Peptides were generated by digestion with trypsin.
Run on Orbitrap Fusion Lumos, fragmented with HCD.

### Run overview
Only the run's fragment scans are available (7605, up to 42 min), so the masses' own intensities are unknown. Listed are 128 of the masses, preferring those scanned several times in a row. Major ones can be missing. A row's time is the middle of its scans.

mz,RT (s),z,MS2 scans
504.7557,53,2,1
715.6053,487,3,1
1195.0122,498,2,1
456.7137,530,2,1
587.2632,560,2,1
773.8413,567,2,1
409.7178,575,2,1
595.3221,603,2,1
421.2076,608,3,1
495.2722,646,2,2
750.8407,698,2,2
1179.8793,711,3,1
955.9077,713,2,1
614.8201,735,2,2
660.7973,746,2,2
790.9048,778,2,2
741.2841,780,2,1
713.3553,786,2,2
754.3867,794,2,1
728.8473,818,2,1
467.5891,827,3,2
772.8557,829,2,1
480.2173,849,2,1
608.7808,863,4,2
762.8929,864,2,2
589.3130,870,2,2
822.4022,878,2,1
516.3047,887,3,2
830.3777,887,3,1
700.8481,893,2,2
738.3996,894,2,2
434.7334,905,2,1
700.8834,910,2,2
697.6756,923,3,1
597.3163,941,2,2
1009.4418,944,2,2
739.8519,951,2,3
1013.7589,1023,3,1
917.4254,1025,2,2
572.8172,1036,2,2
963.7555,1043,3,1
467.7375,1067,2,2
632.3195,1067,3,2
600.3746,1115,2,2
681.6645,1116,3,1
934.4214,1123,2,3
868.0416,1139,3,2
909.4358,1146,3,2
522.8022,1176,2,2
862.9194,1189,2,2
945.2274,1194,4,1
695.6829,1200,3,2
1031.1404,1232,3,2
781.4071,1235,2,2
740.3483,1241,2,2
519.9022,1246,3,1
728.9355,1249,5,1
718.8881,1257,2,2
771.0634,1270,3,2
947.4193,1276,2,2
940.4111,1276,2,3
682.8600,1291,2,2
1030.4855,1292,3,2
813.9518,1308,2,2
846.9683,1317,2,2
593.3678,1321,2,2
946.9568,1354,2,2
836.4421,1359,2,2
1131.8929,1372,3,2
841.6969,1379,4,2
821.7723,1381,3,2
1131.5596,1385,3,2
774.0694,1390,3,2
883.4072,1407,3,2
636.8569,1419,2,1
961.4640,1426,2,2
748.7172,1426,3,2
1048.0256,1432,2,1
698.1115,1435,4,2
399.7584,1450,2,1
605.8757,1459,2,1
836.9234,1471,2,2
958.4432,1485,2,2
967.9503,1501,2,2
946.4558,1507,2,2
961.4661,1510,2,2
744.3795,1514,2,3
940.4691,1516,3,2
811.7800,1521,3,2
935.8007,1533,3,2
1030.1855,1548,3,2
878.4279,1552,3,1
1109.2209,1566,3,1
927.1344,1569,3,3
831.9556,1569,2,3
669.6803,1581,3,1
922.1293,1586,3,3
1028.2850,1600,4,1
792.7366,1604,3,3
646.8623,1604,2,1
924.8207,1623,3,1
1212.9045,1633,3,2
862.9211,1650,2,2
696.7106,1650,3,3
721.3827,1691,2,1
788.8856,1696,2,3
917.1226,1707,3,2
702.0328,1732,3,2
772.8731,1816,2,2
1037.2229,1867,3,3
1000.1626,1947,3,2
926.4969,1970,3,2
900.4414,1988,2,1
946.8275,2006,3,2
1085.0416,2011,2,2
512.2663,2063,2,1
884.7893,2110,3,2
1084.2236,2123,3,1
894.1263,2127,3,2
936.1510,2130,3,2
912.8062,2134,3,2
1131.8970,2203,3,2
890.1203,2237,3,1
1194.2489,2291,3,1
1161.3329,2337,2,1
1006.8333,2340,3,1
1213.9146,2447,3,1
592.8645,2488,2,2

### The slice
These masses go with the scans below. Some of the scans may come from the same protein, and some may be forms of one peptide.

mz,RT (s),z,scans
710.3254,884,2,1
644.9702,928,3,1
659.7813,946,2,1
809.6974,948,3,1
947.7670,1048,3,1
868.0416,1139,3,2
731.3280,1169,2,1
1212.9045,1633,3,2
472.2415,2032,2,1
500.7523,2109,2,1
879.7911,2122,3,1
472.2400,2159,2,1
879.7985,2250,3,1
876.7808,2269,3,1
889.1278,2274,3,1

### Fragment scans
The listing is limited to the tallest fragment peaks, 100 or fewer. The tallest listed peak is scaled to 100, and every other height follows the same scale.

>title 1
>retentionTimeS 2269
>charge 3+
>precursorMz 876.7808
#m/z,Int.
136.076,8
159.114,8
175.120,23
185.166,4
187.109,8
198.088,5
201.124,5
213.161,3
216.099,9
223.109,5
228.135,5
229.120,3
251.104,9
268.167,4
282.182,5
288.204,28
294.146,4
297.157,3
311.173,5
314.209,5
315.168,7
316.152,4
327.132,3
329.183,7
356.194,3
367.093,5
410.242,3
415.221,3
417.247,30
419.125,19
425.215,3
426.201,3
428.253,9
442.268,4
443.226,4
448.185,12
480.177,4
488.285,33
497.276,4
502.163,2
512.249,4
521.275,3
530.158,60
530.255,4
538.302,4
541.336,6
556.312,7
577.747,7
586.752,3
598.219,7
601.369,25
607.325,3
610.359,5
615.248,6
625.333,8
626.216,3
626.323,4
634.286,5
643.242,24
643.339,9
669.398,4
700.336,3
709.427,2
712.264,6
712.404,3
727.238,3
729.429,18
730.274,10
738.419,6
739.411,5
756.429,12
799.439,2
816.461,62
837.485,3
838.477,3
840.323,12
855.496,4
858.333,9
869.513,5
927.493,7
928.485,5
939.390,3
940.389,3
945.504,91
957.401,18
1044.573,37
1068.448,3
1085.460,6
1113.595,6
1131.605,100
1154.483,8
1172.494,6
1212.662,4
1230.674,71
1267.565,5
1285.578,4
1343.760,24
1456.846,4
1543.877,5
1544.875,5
What each peak is: 175.120 y1 +R | 288.204 y2 +I | 417.247 y3 +E | 488.285 y4 +A | 601.369 y5 +L | 729.429 y6 +Q | 816.461 y7 +S | 945.504 y8 +E | 1044.573 y9 +V | 1131.605 y10 +S | 1230.674 y11 +V | 1343.760 y12 +I | 1456.846 y13 +L | 1543.877 y14 +S | 251.104 b2 +YS | 530.158 b4 +C(+47.98)Q | 643.242 b5 +L | 730.274 b6 +S | 858.333 b7 +Q | 957.401 b8 +V | 1085.460 b9 +Q | 1172.494 b10 +S | 1285.578 b11 +L | 712.404 y6-NH3 | 799.439 y7-NH3 | 927.493 y8-H2O | 928.485 y8-NH3 | 1113.595 y10-H2O | 1212.662 y11-H2O | 607.325 y11-NH3++ | 626.216 b5-NH3 | 712.264 b6-H2O | 840.323 b7-H2O | 939.390 b8-H2O | 1154.483 b10-H2O | 1267.565 b11-H2O | 223.109 a2 | 502.163 a4 | 615.248 a5 | 159.114 VS-CO internal | 185.166 IV-CO internal | 187.109 VS internal | 198.088 SQ-H2O internal | 201.124 LS internal | 213.161 IV internal | 216.099 SQ internal | 228.135 QV internal | 229.120 VE internal | 297.157 SQV-H2O internal | 311.173 QLS-H2O internal | 314.209 SLI internal | 315.168 SQV internal | 316.152 SVE internal | 329.183 QLS internal | 356.194 QVQ internal | 367.093 SC(+47.98)Q internal | 415.221 VSVE internal | 428.253 LSQV internal | 442.268 QSLI internal | 443.226 SQVQ internal | 480.177 SC(+47.98)QL internal | 136.076 imm(Y) | 1544.875 y14 M+1
Proposed sequence: YSC(+47.98)QLSQVQSLIVSVESQLAEIR (confidence 85%); alternatively something else (confidence 15%)

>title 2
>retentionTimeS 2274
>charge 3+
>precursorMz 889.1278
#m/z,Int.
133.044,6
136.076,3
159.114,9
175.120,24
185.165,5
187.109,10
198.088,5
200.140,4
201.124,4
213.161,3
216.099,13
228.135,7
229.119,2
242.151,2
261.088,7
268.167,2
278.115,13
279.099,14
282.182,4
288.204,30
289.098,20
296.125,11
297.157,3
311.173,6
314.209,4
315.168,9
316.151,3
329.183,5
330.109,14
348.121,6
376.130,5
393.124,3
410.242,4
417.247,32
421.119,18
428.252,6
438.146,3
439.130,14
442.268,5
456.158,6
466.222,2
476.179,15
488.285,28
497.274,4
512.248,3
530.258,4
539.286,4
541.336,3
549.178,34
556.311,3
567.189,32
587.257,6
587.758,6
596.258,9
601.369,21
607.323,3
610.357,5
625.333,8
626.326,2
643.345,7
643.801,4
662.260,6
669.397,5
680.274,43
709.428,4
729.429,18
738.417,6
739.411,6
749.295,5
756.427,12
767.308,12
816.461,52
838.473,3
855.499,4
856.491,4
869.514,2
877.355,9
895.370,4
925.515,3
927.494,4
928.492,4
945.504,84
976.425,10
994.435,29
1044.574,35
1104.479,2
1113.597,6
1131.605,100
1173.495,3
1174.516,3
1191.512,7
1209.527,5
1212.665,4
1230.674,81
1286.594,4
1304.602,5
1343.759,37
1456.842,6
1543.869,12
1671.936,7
Relative to scan 1, the neutral mass is about 37.04 Da heavier. Recurring here: scan 1's y7, y8, y9, y10, y11, y12, y13 and y14. Moved by the same mass: scan 1's b4 to 567.189, b5 to 680.274, b6 to 767.308, b7 to 895.370, b8 to 994.435.
What each peak is: 175.120 y1 +R | 288.204 y2 +I | 417.247 y3 +E | 488.285 y4 +A | 601.369 y5 +L | 729.429 y6 +Q | 816.461 y7 +S | 945.504 y8 +E | 1044.574 y9 +V | 1131.605 y10 +S | 1230.674 y11 +V | 1343.759 y12 +I | 1456.842 y13 +L | 1543.869 y14 +S | 1671.936 y15 +Q | 279.099 b2 +(+27.99)-YS | 439.130 b3 +C(+57.02) | 567.189 b4 +Q | 680.274 b5 +L | 767.308 b6 +S | 895.370 b7 +Q | 994.435 b8 +V | 1209.527 b10 +QS | 927.494 y8-H2O | 1113.597 y10-H2O | 1212.665 y11-H2O | 607.323 y11-NH3++ | 261.088 b2-H2O | 421.119 b3-H2O | 549.178 b4-H2O | 662.260 b5-H2O | 749.295 b6-H2O | 877.355 b7-H2O | 976.425 b8-H2O | 1104.479 b9-H2O | 1191.512 b10-H2O | 1304.602 b11-H2O | 159.114 VS-CO internal | 185.165 IV-CO internal | 187.109 VS internal | 198.088 SQ-H2O internal | 200.140 QV-CO internal | 201.124 LS internal | 213.161 IV internal | 216.099 SQ internal | 228.135 QV internal | 229.119 VE internal | 242.151 QL internal | 289.098 C(+57.02)Q internal | 297.157 SQV-H2O internal | 311.173 QLS-H2O internal | 314.209 SLI internal | 315.168 SQV internal | 316.151 SVE internal | 329.183 QLS internal | 376.130 SC(+57.02)Q internal | 428.252 LSQV internal | 442.268 QSLI internal | 133.044 imm(C(cam)) | 136.076 imm(Y) | 928.492 y8-H2O M+1
Proposed sequence: (+27.99)-YSC(+57.02)QLSQVQSLIVSVESQLAEIR (confidence 75%); alternatively YS(+27.99)C(+57.02)QLSQVQSLIVSVESQLAEIR (confidence 10%)
The fragments leave the site open.

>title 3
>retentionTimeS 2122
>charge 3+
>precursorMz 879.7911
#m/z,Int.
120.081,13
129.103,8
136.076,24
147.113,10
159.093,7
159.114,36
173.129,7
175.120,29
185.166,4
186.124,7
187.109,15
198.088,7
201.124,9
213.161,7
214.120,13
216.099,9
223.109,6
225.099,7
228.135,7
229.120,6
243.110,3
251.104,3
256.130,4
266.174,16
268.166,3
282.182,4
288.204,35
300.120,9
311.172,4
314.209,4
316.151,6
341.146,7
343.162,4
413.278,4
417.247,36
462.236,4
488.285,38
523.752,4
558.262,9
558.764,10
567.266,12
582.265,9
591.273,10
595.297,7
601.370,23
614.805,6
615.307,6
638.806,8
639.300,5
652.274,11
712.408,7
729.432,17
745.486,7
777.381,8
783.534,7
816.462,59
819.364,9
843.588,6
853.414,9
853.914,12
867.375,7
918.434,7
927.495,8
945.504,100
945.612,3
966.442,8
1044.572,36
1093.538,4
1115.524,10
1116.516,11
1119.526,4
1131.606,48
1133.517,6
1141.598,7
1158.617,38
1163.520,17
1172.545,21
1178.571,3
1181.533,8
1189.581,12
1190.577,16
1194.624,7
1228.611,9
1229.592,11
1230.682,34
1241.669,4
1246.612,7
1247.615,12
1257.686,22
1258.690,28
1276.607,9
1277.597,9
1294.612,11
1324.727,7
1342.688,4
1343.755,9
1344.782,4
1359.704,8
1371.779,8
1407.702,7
Compared with scan 1, the neutral mass is about 9.03 Da heavier. Recurring here: scan 1's y5, y6, y7, y8, y9, y10, y11 and y12. Shifted by that mass: that scan's b5 to 652.274, b7 to 867.375, b8 to 966.442, b10 to 1181.533, b11 to 1294.612.
What each peak is: 175.120 y1 +R | 288.204 y2 +I | 417.247 y3 +E | 488.285 y4 +A | 601.370 y5 +L | 729.432 y6 +Q | 816.462 y7 +S | 945.504 y8 +E | 1044.572 y9 +V | 1131.606 y10 +S | 1230.682 y11 +V | 1343.755 y12 +I | 251.104 b2 +YS | 652.274 b5 +C(+57.02)QL | 867.375 b7 +SQ | 966.442 b8 +V | 1181.533 b10 +QS | 1294.612 b11 +L | 1407.702 b12 +I | 712.408 y6-NH3 | 927.495 y8-H2O | 1163.520 b10-H2O | 1276.607 b11-H2O | 1277.597 b11-NH3 | 223.109 a2 | 159.114 VS-CO internal | 173.129 LS-CO internal | 185.166 IV-CO internal | 187.109 VS internal | 198.088 SQ-H2O internal | 201.124 LS internal | 213.161 IV internal | 216.099 SQ internal | 228.135 QV internal | 229.120 VE internal | 314.209 SLI internal | 316.151 SVE internal | 413.278 SLIV internal | 136.076 imm(Y)
Proposed sequence: YSC(+57.02)QLSQVQSLIVSVESQLAEIR (confidence 99%)

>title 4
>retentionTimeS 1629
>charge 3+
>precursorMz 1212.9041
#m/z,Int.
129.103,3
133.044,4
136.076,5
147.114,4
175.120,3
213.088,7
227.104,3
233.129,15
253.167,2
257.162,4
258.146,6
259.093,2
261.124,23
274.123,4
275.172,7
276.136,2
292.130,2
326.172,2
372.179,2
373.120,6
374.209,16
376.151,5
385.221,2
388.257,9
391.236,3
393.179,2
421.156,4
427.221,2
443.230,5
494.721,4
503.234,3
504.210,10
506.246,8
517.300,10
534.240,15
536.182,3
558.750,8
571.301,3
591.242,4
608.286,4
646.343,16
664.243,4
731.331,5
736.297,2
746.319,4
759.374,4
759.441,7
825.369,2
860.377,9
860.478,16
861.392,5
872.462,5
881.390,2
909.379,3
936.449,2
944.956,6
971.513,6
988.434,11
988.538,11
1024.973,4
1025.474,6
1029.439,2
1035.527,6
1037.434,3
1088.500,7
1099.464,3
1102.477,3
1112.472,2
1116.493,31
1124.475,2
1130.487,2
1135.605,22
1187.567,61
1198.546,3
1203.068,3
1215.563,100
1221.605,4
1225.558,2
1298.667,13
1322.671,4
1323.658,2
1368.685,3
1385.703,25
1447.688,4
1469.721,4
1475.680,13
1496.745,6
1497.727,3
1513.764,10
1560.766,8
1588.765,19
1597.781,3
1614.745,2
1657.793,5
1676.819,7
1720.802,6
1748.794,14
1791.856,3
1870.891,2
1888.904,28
What each peak is: 147.114 y1 +K | 275.172 y2 +Q | 388.257 y3 +L | 517.300 y4 +E | 646.343 y5 +E | 860.478 y7 +TI | 988.538 y8 +Q | 1135.605 y9 +F | 1298.667 y10 +Y | 1385.703 y11 +S | 1513.764 y12 +Q | 1676.819 y13 +Y | 1791.856 y14 +D | 1888.904 y15 +P | 944.956 y15++ | 1024.973 y16++ +C(+57.02) | 385.221 b3 +IRD | 571.301 b4 +W | 731.331 b5 +C(+57.02) | 860.377 b6 +E | 988.434 b7 +Q | 494.721 b7++ | 1116.493 b8 +Q | 558.750 b8++ | 1215.563 b9 +V | 608.286 b9++ | 1475.680 b11 +PY | 1588.765 b12 +L | 1748.794 b13 +C(+57.02) | 129.103 y1-H2O | 257.162 y2-H2O | 258.146 y2-NH3 | 971.513 y8-NH3 | 1368.685 y11-NH3 | 1496.745 y12-NH3 | 1870.891 y15-H2O | 936.449 y15-NH3++ | 1203.068 y19-NH3++ | 253.167 b2-NH3 | 1099.464 b8-NH3 | 1198.546 b9-NH3 | 1088.500 a8 | 1187.567 a9 | 1447.688 a11 | 1560.766 a12 | 1720.802 a13 | 213.088 PD internal | 233.129 PY-CO internal | 259.093 EE internal | 261.124 PY internal | 274.123 LC(+57.02) internal | 276.136 FQ internal | 292.130 YQ internal | 372.179 IEE internal | 373.120 C(+57.02)PD internal | 374.209 PYL internal | 376.151 PDY internal | 504.210 PDYQ internal | 534.240 PYLC(+57.02) internal | 536.182 C(+57.02)PDY internal | 591.242 PDYQS internal | 746.319 PYLC(+57.02)PD internal | 133.044 imm(C(cam)) | 136.076 imm(Y) | 1025.474 y16++ M+1
Proposed sequence: IRDWC(+57.02)EQQVPYLC(+57.02)PDYQSYFQTIEELQK (confidence 99%)

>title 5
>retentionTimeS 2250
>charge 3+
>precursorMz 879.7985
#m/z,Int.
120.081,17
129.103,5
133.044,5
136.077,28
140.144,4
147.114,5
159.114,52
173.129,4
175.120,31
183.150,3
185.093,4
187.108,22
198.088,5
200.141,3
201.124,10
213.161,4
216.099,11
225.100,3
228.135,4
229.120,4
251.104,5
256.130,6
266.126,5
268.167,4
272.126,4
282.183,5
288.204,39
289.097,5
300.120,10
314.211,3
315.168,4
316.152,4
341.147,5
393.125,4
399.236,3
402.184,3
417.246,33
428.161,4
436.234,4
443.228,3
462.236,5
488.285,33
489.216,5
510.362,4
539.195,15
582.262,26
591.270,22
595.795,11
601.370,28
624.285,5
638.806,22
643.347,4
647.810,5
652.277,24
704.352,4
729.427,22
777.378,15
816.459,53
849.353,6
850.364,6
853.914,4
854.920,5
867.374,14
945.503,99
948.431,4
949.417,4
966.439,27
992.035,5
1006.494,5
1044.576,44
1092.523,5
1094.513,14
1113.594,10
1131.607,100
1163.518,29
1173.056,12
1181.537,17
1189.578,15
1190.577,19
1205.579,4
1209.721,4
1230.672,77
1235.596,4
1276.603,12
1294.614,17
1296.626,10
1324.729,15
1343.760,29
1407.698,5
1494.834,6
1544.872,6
The same precursor as scan 3, but 2 min later. Recurring here: that scan's y5, y6, y7, y8, y9, y10, y11 and y12.
What each peak is: 175.120 y1 +R | 288.204 y2 +I | 417.246 y3 +E | 488.285 y4 +A | 601.370 y5 +L | 729.427 y6 +Q | 816.459 y7 +S | 945.503 y8 +E | 1044.576 y9 +V | 1131.607 y10 +S | 1230.672 y11 +V | 1343.760 y12 +I | 251.104 b2 +YS | 539.195 b4 +C(+57.02)Q | 652.277 b5 +L | 867.374 b7 +SQ | 966.439 b8 +V | 1181.537 b10 +QS | 1294.614 b11 +L | 1407.698 b12 +I | 399.236 y3-H2O | 1113.594 y10-H2O | 393.125 b3-H2O | 849.353 b7-H2O | 948.431 b8-H2O | 949.417 b8-NH3 | 1163.518 b10-H2O | 1276.603 b11-H2O | 624.285 a5 | 159.114 VS-CO internal | 173.129 LS-CO internal | 187.108 VS internal | 198.088 SQ-H2O internal | 200.141 QV-CO internal | 201.124 LS internal | 213.161 IV internal | 216.099 SQ internal | 228.135 QV internal | 229.120 VE internal | 289.097 C(+57.02)Q internal | 314.211 SLI internal | 315.168 SQV internal | 316.152 SVE internal | 402.184 C(+57.02)QL internal | 443.228 SQVQ internal | 489.216 SC(+57.02)QL internal | 133.044 imm(C(cam)) | 136.077 imm(Y) | 850.364 b7-H2O M+1
Proposed sequence: YSC(+57.02)QLSQVQSLIVSVESQLAEIR (confidence 90%)

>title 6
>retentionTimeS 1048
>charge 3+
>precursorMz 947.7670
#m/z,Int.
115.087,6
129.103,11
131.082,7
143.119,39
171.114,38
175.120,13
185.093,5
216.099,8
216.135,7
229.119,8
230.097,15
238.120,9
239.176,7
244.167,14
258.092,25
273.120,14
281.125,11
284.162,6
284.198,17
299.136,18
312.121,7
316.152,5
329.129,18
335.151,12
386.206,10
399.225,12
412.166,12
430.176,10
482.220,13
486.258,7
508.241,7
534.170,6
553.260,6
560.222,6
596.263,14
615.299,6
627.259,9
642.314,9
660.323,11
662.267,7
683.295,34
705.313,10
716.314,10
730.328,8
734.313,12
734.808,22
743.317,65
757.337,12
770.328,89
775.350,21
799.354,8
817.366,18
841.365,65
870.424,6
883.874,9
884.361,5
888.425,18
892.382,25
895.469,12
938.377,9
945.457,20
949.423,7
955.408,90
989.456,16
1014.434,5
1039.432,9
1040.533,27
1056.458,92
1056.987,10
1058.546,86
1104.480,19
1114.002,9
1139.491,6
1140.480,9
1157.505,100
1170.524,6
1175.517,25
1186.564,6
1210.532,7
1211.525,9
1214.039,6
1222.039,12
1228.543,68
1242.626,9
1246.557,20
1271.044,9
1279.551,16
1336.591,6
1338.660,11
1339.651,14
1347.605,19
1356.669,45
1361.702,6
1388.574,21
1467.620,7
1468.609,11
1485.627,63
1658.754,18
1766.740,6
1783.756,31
What each peak is: 175.120 y1 +R | 335.151 y2 +C(+57.02) | 482.220 y3 +F | 596.263 y4 +N | 683.295 y5 +S | 770.328 y6 +S | 841.365 y7 +A | 955.408 y8 +N | 1056.458 y9 +T | 1157.505 y10 +T | 1228.543 y11 +A | 1388.574 y12 +C(+57.02) | 1485.627 y13 +P | 743.317 y13++ | 1783.756 y16 +PSN | 892.382 y16++ | 1114.002 y20++ | 1222.039 y22++ +SE | 1279.551 y23++ +D | 171.114 b2 +GL | 284.198 b3 +L | 399.225 b4 +D | 486.258 b5 +S | 615.299 b6 +E | 730.328 b7 +D | 817.366 b8 +S | 945.457 b9 +K | 1058.546 b10 +L | 1242.626 b12 +PS | 1356.669 b13 +N | 938.377 y8-NH3 | 1039.432 y9-NH3 | 1139.491 y10-H2O | 1140.480 y10-NH3 | 1210.532 y11-H2O | 1211.525 y11-NH3 | 1467.620 y13-H2O | 1468.609 y13-NH3 | 734.313 y13-H2O++ | 734.808 y13-NH3++ | 1766.740 y16-NH3 | 883.874 y16-NH3++ | 1271.044 y23-NH3++ | 799.354 b8-H2O | 1040.533 b10-H2O | 1338.660 b13-H2O | 1339.651 b13-NH3 | 143.119 a2 | 185.093 PS internal | 216.099 TN internal | 216.135 SK internal | 229.119 LD internal | 230.097 PC(+57.02)-CO internal | 258.092 PC(+57.02) internal | 273.120 NAS internal | 281.125 PSN-H2O internal | 299.136 PSN internal | 316.152 LDS internal | 329.129 PC(+57.02)A internal | 430.176 PC(+57.02)AT internal | 627.259 PSNPC(+57.02)A internal
Proposed sequence: GLLDSEDSKLPSNPC(+57.02)ATTNASSNFC(+57.02)R (confidence 99%)

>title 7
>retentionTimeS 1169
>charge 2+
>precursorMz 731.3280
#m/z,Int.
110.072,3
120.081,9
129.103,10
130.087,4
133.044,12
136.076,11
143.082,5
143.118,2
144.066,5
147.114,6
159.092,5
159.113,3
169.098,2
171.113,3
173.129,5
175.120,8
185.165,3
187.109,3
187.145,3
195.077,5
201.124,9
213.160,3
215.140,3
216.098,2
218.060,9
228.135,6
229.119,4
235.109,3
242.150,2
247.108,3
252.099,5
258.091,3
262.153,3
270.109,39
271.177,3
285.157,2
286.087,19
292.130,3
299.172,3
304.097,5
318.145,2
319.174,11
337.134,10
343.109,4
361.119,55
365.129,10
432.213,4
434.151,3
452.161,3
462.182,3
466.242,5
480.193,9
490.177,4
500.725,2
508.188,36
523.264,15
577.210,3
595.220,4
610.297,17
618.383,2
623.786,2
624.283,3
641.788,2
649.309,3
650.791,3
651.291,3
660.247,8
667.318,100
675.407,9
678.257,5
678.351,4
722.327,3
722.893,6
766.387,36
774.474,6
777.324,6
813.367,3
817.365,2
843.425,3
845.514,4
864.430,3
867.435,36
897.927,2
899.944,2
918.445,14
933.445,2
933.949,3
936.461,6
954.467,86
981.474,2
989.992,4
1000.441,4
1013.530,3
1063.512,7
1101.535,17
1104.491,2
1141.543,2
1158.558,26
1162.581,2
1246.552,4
What each peak is: 175.120 y1 +R | 262.153 y2 +S | 319.174 y3 +G | 466.242 y4 +F | 523.264 y5 +G | 610.297 y6 +S | 667.318 y7 +G | 766.387 y8 +V | 867.435 y9 +T | 954.467 y10 +S | 1101.535 y11 +F | 1158.558 y12 +G | 144.066 b1 +(+42.01)-T | 304.097 b2 +C(+57.02) | 361.119 b3 +G | 508.188 b4 +F | 595.220 b5 +S | 649.309 y7-H2O | 936.461 y10-H2O | 650.791 y13-H2O++ | 651.291 y13-NH3++ | 286.087 b2-H2O | 343.109 b3-H2O | 490.177 b4-H2O | 577.210 b5-H2O | 678.257 b6-H2O | 777.324 b7-H2O | 480.193 a4 | 722.327 precursor-H2O++ | 173.129 TV-CO internal | 201.124 TV internal | 218.060 C(+57.02)G internal | 235.109 FS internal | 292.130 GFS internal | 365.129 C(+57.02)GF internal | 452.161 C(+57.02)GFS internal | 120.081 imm(F) | 133.044 imm(C(cam))
Proposed sequence: (+42.01)-TC(+57.02)GFSTVGSGFGSR (confidence 99%)

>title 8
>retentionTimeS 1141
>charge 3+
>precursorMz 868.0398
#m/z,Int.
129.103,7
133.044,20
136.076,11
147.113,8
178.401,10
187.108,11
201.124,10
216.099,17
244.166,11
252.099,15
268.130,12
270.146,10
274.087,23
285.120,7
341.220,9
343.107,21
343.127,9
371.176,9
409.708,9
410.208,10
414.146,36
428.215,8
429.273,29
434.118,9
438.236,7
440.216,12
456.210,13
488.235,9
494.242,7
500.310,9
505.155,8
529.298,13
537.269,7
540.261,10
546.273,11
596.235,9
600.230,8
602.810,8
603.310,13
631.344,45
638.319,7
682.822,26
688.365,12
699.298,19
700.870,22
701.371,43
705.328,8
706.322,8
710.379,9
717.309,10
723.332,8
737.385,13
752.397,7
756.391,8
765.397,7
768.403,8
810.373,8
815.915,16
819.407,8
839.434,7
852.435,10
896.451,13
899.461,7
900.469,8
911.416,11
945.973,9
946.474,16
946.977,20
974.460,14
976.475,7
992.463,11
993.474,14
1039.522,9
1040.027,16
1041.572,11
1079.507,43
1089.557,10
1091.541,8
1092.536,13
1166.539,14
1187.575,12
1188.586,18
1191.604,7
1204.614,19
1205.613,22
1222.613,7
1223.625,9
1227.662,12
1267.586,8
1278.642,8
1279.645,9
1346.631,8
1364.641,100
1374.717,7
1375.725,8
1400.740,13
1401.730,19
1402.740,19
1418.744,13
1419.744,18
What each peak is: 147.113 y1 +K | 596.235 y5 | 810.373 y7 +TI | 911.416 y8 +T | 456.210 y8++ | 1079.507 y10 +PA | 540.261 y10++ | 1166.539 y11 +S | 1267.586 y12 +T | 1364.641 y13 +P | 682.822 y13++ | 129.103 y1-H2O | 1346.631 y13-H2O | 133.044 imm(C(cam))
Proposed sequence: AC(+57.02)C(+57.02)ARLC(+57.02)C(+57.02)SVPTSPATTIC(+57.02)SSDK (confidence 90%)

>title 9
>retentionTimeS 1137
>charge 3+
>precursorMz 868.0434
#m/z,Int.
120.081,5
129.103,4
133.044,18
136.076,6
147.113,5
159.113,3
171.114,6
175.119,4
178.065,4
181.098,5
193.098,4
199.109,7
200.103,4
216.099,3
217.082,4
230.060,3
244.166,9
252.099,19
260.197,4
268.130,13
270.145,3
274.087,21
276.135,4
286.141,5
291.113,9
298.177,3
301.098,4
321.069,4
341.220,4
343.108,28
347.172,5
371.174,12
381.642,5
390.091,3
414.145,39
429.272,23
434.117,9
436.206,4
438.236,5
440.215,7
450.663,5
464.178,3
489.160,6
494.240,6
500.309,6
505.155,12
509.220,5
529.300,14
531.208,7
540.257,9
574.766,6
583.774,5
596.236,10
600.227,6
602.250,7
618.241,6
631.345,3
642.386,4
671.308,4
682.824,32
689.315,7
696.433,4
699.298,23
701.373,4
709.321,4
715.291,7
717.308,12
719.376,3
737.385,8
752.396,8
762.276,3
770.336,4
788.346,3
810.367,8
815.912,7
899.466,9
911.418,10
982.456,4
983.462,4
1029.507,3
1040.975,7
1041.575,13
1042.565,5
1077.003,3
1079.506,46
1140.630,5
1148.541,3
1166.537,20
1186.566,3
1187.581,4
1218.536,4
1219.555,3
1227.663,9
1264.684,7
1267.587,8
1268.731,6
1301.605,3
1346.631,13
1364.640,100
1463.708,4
The same precursor as scan 8 and at about the same time. Shared peaks include that scan's y7, y8, y10, y10++, y11, y12, y13 and y13++.
What each peak is: 147.113 y1 +K | 436.206 y4 +SSD | 596.236 y5 +C(+57.02) | 709.321 y6 +I | 810.367 y7 +T | 911.418 y8 +T | 982.456 y9 +A | 1079.506 y10 +P | 540.257 y10++ | 1166.537 y11 +S | 583.774 y11++ | 1267.587 y12 +T | 1364.640 y13 +P | 682.824 y13++ | 1463.708 y14 +V | 129.103 y1-H2O | 574.766 y11-H2O++ | 1346.631 y13-H2O | 268.130 PTS-H2O internal | 270.145 PAT internal | 286.141 PTS internal | 298.177 VPT internal | 133.044 imm(C(cam)) | 983.462 y9 M+1
Proposed sequence: AC(+57.02)C(+57.02)ARLC(+57.02)C(+57.02)SVPTSPATTIC(+57.02)SSDK (confidence 90%)

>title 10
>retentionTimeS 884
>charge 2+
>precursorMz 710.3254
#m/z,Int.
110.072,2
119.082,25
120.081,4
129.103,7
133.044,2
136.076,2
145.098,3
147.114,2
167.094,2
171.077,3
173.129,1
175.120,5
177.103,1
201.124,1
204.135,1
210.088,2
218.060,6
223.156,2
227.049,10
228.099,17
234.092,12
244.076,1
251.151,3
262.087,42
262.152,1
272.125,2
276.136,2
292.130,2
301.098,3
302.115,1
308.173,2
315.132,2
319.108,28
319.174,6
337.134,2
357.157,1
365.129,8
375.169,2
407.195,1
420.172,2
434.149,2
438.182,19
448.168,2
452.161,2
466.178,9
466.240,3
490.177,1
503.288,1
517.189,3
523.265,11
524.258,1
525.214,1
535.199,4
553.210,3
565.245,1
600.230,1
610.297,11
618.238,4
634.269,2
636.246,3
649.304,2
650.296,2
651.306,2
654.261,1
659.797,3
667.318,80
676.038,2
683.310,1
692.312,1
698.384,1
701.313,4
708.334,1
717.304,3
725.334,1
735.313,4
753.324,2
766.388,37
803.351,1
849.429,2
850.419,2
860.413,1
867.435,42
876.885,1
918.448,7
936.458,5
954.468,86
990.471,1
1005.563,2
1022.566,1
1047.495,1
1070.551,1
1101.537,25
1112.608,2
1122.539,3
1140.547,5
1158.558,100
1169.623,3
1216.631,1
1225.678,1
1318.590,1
Relative to scan 7, this peptide measures about 42.01 Da lighter. The peaks in common include scan 7's y5, y6, y7, y8, y9, y10, y11 and y12. Shifted by that mass: scan 7's b2 to 262.087, b3 to 319.108, b4 to 466.178, b5 to 553.210.
What each peak is: 175.120 y1 +R | 262.152 y2 +S | 319.174 y3 +G | 466.240 y4 +F | 523.265 y5 +G | 610.297 y6 +S | 667.318 y7 +G | 766.388 y8 +V | 867.435 y9 +T | 954.468 y10 +S | 1101.537 y11 +F | 1158.558 y12 +G | 1318.590 y13 +C(+57.02) | 659.797 y13++ | 262.087 b2 +TC(+57.02) | 319.108 b3 +G | 466.178 b4 +F | 553.210 b5 +S | 654.261 b6 +T | 753.324 b7 +V | 649.304 y7-H2O | 650.296 y7-NH3 | 849.429 y9-H2O | 936.458 y10-H2O | 1140.547 y12-H2O | 244.076 b2-H2O | 301.098 b3-H2O | 448.168 b4-H2O | 535.199 b5-H2O | 636.246 b6-H2O | 735.313 b7-H2O | 234.092 a2 | 438.182 a4 | 525.214 a5 | 725.334 a7 | 701.313 precursor-H2O++ | 173.129 TV-CO internal | 201.124 TV internal | 218.060 C(+57.02)G internal | 292.130 GFS internal | 365.129 C(+57.02)GF internal | 452.161 C(+57.02)GFS internal | 120.081 imm(F) | 133.044 imm(C(cam))
Proposed sequence: TC(+57.02)GFSTVGSGFGSR (confidence 99%)

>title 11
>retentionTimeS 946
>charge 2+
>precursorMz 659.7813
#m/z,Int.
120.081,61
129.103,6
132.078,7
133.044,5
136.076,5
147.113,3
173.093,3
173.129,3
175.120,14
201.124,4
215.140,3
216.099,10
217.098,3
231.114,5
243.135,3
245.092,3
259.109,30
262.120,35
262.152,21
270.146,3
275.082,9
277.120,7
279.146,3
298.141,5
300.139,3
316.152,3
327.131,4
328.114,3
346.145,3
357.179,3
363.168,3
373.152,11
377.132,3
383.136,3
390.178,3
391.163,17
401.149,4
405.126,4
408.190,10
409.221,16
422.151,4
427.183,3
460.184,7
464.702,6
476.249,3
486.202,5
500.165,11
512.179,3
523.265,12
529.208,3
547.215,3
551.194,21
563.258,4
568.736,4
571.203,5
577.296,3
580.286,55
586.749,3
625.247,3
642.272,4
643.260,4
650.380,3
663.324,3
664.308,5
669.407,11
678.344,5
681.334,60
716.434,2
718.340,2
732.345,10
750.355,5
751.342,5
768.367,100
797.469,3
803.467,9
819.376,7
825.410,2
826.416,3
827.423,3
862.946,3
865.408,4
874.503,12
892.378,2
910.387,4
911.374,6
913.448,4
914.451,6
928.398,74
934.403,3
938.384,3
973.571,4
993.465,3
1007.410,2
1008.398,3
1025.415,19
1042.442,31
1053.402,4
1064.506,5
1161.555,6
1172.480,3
What each peak is: 175.120 y1 +R | 262.152 y2 +S | 409.221 y3 +F | 523.265 y4 +N | 580.286 y5 +G | 681.334 y6 +T | 768.367 y7 +S | 928.398 y8 +C(+57.02) | 464.702 y8++ | 1042.442 y9 +N | 277.120 b2 +(+42.01)-SF | 391.163 b3 +N | 551.194 b4 +C(+57.02) | 563.258 y5-NH3 | 663.324 y6-H2O | 664.308 y6-NH3 | 750.355 y7-H2O | 751.342 y7-NH3 | 910.387 y8-H2O | 911.374 y8-NH3 | 1025.415 y9-NH3 | 1172.480 y10-NH3 | 586.749 y10-NH3++ | 259.109 b2-H2O | 373.152 b3-H2O | 363.168 a3 | 262.120 FN internal | 275.082 NC(+57.02) internal | 422.151 FNC(+57.02) internal | 120.081 imm(F) | 133.044 imm(C(cam))
Proposed sequence: (+42.01)-SFNC(+57.02)STGNFSR (confidence 99%)

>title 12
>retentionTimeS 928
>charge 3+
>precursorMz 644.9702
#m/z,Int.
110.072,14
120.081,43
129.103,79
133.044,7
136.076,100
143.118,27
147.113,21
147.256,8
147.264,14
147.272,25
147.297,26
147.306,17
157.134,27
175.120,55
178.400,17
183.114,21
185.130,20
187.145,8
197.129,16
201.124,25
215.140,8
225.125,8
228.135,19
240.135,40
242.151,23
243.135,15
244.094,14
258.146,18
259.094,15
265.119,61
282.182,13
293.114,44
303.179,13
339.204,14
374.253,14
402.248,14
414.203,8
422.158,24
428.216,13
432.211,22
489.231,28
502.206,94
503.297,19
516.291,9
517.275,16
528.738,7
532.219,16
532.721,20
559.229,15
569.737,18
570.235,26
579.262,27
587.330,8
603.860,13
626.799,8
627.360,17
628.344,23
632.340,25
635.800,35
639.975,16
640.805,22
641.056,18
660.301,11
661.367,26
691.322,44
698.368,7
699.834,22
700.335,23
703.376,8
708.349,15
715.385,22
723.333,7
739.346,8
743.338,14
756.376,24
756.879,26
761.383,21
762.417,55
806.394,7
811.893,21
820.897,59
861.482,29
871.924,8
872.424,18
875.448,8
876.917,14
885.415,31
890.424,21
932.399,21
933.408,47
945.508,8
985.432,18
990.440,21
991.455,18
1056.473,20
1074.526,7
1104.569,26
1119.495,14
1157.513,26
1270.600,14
What each peak is: 175.120 y1 +R | 402.248 y3 +NL | 517.275 y4 +D | 985.432 y8 | 1056.473 y9 +A | 528.738 y9++ | 1157.513 y10 +T | 579.262 y10++ | 1270.600 y11 +L | 635.800 y11++ | 699.834 y12++ +Q | 756.376 y13++ +L | 820.897 y14++ +E | 885.415 y15++ +E | 293.114 b2 +YE | 422.158 b3 +E | 626.799 y11-H2O++ | 691.322 y12-NH3++ | 811.893 y14-H2O++ | 265.119 a2 | 110.072 imm(H) | 133.044 imm(C(cam)) | 136.076 imm(Y) | 700.335 y12++ M+1 | 756.879 y13++ M+1
Proposed sequence: YEELQLTAGNHC(+57.02)DNLR (confidence 99%)

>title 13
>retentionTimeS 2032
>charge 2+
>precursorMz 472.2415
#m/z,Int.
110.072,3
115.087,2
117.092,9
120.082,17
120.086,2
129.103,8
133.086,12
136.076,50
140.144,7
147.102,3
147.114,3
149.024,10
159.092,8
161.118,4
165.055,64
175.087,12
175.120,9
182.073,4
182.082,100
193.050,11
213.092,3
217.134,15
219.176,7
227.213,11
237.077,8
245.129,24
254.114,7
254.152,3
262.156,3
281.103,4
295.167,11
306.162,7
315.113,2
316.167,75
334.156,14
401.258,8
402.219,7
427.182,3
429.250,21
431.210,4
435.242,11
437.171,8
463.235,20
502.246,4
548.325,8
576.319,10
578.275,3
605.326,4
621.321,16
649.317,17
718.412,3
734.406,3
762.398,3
What each peak is: 182.082 y1 +Y | 295.167 y2 +L | 334.156 b2 +FW | 431.210 b3 +P | 578.275 b4 +F | 649.317 b5 +A | 762.398 b6 +L | 306.162 a2 | 621.321 a5 | 734.406 a6 | 463.235 precursor-H2O++ | 316.167 PFA internal | 429.250 PFAL internal | 502.246 WPFA internal | 120.082 imm(F) | 136.076 imm(Y) | 159.092 imm(W)
Proposed sequence: FWPFALY (confidence 95%)

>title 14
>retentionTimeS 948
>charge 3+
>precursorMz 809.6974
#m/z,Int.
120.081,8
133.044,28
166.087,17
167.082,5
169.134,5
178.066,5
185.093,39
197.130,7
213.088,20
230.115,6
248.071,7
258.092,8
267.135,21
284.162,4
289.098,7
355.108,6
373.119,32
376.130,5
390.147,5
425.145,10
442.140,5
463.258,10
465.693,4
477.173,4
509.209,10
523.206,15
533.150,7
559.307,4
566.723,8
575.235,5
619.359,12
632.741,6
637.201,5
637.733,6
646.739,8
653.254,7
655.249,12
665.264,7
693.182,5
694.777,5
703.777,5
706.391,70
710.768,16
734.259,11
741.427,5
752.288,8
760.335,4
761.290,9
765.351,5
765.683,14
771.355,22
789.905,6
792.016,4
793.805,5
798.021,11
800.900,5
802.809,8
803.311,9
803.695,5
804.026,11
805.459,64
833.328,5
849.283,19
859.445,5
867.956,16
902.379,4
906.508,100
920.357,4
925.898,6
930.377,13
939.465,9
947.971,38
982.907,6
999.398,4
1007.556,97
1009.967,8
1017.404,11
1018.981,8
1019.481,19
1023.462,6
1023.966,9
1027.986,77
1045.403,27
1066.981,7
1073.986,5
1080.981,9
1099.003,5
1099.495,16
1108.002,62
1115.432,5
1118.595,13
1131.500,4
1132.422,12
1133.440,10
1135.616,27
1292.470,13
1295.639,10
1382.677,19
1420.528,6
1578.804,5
What each peak is: 166.087 y1 +F | 267.135 y2 +T | 463.258 y4 +PV | 619.359 y5 +R | 706.391 y6 +S | 805.459 y7 +V | 906.508 y8 +T | 1007.556 y9 +T | 1135.616 y10 +Q | 1295.639 y11 +C(+57.02) | 1382.677 y12 +S | 1578.804 y14 +PV | 789.905 y14++ | 867.956 y15++ +R | 947.971 y16++ +C(+57.02) | 1027.986 y17++ +C(+57.02) | 1108.002 y18++ +C(+57.02) | 771.355 y19+++ +P | 213.088 b2 +DP | 373.119 b3 +C(+57.02) | 533.150 b4 +C(+57.02) | 693.182 b5 +C(+57.02) | 849.283 b6 +R | 425.145 b6++ | 1045.403 b8 +PV | 523.206 b8++ | 566.723 b9++ +S | 1292.470 b10 +C(+57.02) | 646.739 b10++ | 1420.528 b11 +Q | 710.768 b11++ | 761.290 b12++ +T | 1080.981 b18++ | 1131.500 b19++ +T | 1118.595 y10-NH3 | 559.307 y10-H2O++ | 859.445 y15-NH3++ | 939.465 y16-NH3++ | 1018.981 y17-H2O++ | 1019.481 y17-NH3++ | 1099.003 y18-H2O++ | 1099.495 y18-NH3++ | 355.108 b3-H2O | 637.733 b10-H2O++ | 752.288 b12-H2O++ | 802.809 b13-H2O++ | 185.093 a2 | 1017.404 a8 | 803.695 precursor-H2O+++ | 804.026 precursor-NH3+++ | 169.134 PV-CO internal | 197.130 PV internal | 230.115 QT internal | 248.071 SC(+57.02) internal | 258.092 PC(+57.02) internal | 284.162 PVS internal | 289.098 C(+57.02)Q internal | 376.130 SC(+57.02)Q internal | 390.147 C(+57.02)QT internal | 477.173 C(+57.02)C(+57.02)R internal | 637.201 C(+57.02)C(+57.02)C(+57.02)R internal | 734.259 PC(+57.02)C(+57.02)C(+57.02)R internal | 120.081 imm(F) | 133.044 imm(C(cam)) | 803.311 b13-H2O++ M+1
Proposed sequence: DPC(+57.02)C(+57.02)C(+57.02)RPVSC(+57.02)QTTVSRPVTF (confidence 99%)

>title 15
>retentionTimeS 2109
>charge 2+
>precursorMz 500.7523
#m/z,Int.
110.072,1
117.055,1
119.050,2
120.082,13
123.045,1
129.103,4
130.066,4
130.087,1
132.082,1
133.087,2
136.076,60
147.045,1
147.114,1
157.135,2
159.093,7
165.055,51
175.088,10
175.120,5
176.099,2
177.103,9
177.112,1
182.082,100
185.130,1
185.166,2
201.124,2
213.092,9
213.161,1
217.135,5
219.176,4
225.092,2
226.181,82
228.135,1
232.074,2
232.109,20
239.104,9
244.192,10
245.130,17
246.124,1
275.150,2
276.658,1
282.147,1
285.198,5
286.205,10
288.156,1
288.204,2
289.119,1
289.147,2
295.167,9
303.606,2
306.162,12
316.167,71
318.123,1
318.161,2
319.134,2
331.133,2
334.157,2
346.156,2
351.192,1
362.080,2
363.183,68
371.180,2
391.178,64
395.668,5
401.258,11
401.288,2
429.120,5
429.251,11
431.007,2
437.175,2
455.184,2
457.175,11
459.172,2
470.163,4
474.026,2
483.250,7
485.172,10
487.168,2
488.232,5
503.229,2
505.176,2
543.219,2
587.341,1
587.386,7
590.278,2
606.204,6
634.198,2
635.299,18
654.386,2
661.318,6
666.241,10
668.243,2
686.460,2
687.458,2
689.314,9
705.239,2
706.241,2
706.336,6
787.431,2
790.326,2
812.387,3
What each peak is: 182.082 y1 +Y | 295.167 y2 +L | 391.178 b2 +(+57.02)-FW | 488.232 b3 +P | 635.299 b4 +F | 706.336 b5 +A | 177.103 a1 | 363.183 a2 | 157.135 AL-CO internal | 185.130 AL internal | 217.135 PF-CO internal | 245.130 PF internal | 316.167 PFA internal | 429.251 PFAL internal | 120.082 imm(F) | 136.076 imm(Y) | 159.093 imm(W)
Proposed sequence: (+57.02)-FWPFALY (confidence 25%); alternatively something else (confidence 75%)

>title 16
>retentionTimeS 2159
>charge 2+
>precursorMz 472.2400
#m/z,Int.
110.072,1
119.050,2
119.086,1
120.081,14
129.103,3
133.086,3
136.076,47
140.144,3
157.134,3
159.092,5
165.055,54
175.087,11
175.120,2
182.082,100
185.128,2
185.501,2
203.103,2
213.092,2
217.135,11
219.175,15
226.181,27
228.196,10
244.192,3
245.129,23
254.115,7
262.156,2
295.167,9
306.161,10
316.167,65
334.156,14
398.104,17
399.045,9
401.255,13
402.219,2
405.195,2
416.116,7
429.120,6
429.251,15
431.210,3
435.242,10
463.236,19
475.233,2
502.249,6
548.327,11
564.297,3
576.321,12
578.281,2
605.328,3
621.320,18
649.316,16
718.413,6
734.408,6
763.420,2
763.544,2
The same precursor as scan 13, but 2 min later. The peaks in common include that scan's b2, b3, b4, b5, y1 and y2.
What each peak is: 182.082 y1 +Y | 295.167 y2 +L | 334.156 b2 +FW | 431.210 b3 +P | 578.281 b4 +F | 649.316 b5 +A | 306.161 a2 | 621.320 a5 | 463.236 precursor-H2O++ | 316.167 PFA internal | 429.251 PFAL internal | 502.249 WPFA internal | 120.081 imm(F) | 136.076 imm(Y) | 159.092 imm(W)
Proposed sequence: FWPFALY (confidence 95%)

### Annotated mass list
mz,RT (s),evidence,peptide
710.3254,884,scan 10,TC(+57.02)GFSTVGSGFGSR
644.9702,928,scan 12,YEELQLTAGNHC(+57.02)DNLR
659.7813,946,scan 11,(+42.01)-SFNC(+57.02)STGNFSR
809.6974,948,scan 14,DPC(+57.02)C(+57.02)C(+57.02)RPVSC(+57.02)QTTVSRPVTF
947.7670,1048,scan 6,GLLDSEDSKLPSNPC(+57.02)ATTNASSNFC(+57.02)R
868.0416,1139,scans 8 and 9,AC(+57.02)C(+57.02)ARLC(+57.02)C(+57.02)SVPTSPATTIC(+57.02)SSDK
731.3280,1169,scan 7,(+42.01)-TC(+57.02)GFSTVGSGFGSR
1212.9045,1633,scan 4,IRDWC(+57.02)EQQVPYLC(+57.02)PDYQSYFQTIEELQK
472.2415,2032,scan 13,FWPFALY
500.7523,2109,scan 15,(+57.02)-FWPFALY (only a guess)
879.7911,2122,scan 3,YSC(+57.02)QLSQVQSLIVSVESQLAEIR
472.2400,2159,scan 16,FWPFALY
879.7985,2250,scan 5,YSC(+57.02)QLSQVQSLIVSVESQLAEIR
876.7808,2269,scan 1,YSC(+47.98)QLSQVQSLIVSVESQLAEIR
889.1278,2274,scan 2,(+27.99)-YSC(+57.02)QLSQVQSLIVSVESQLAEIR (site uncertain)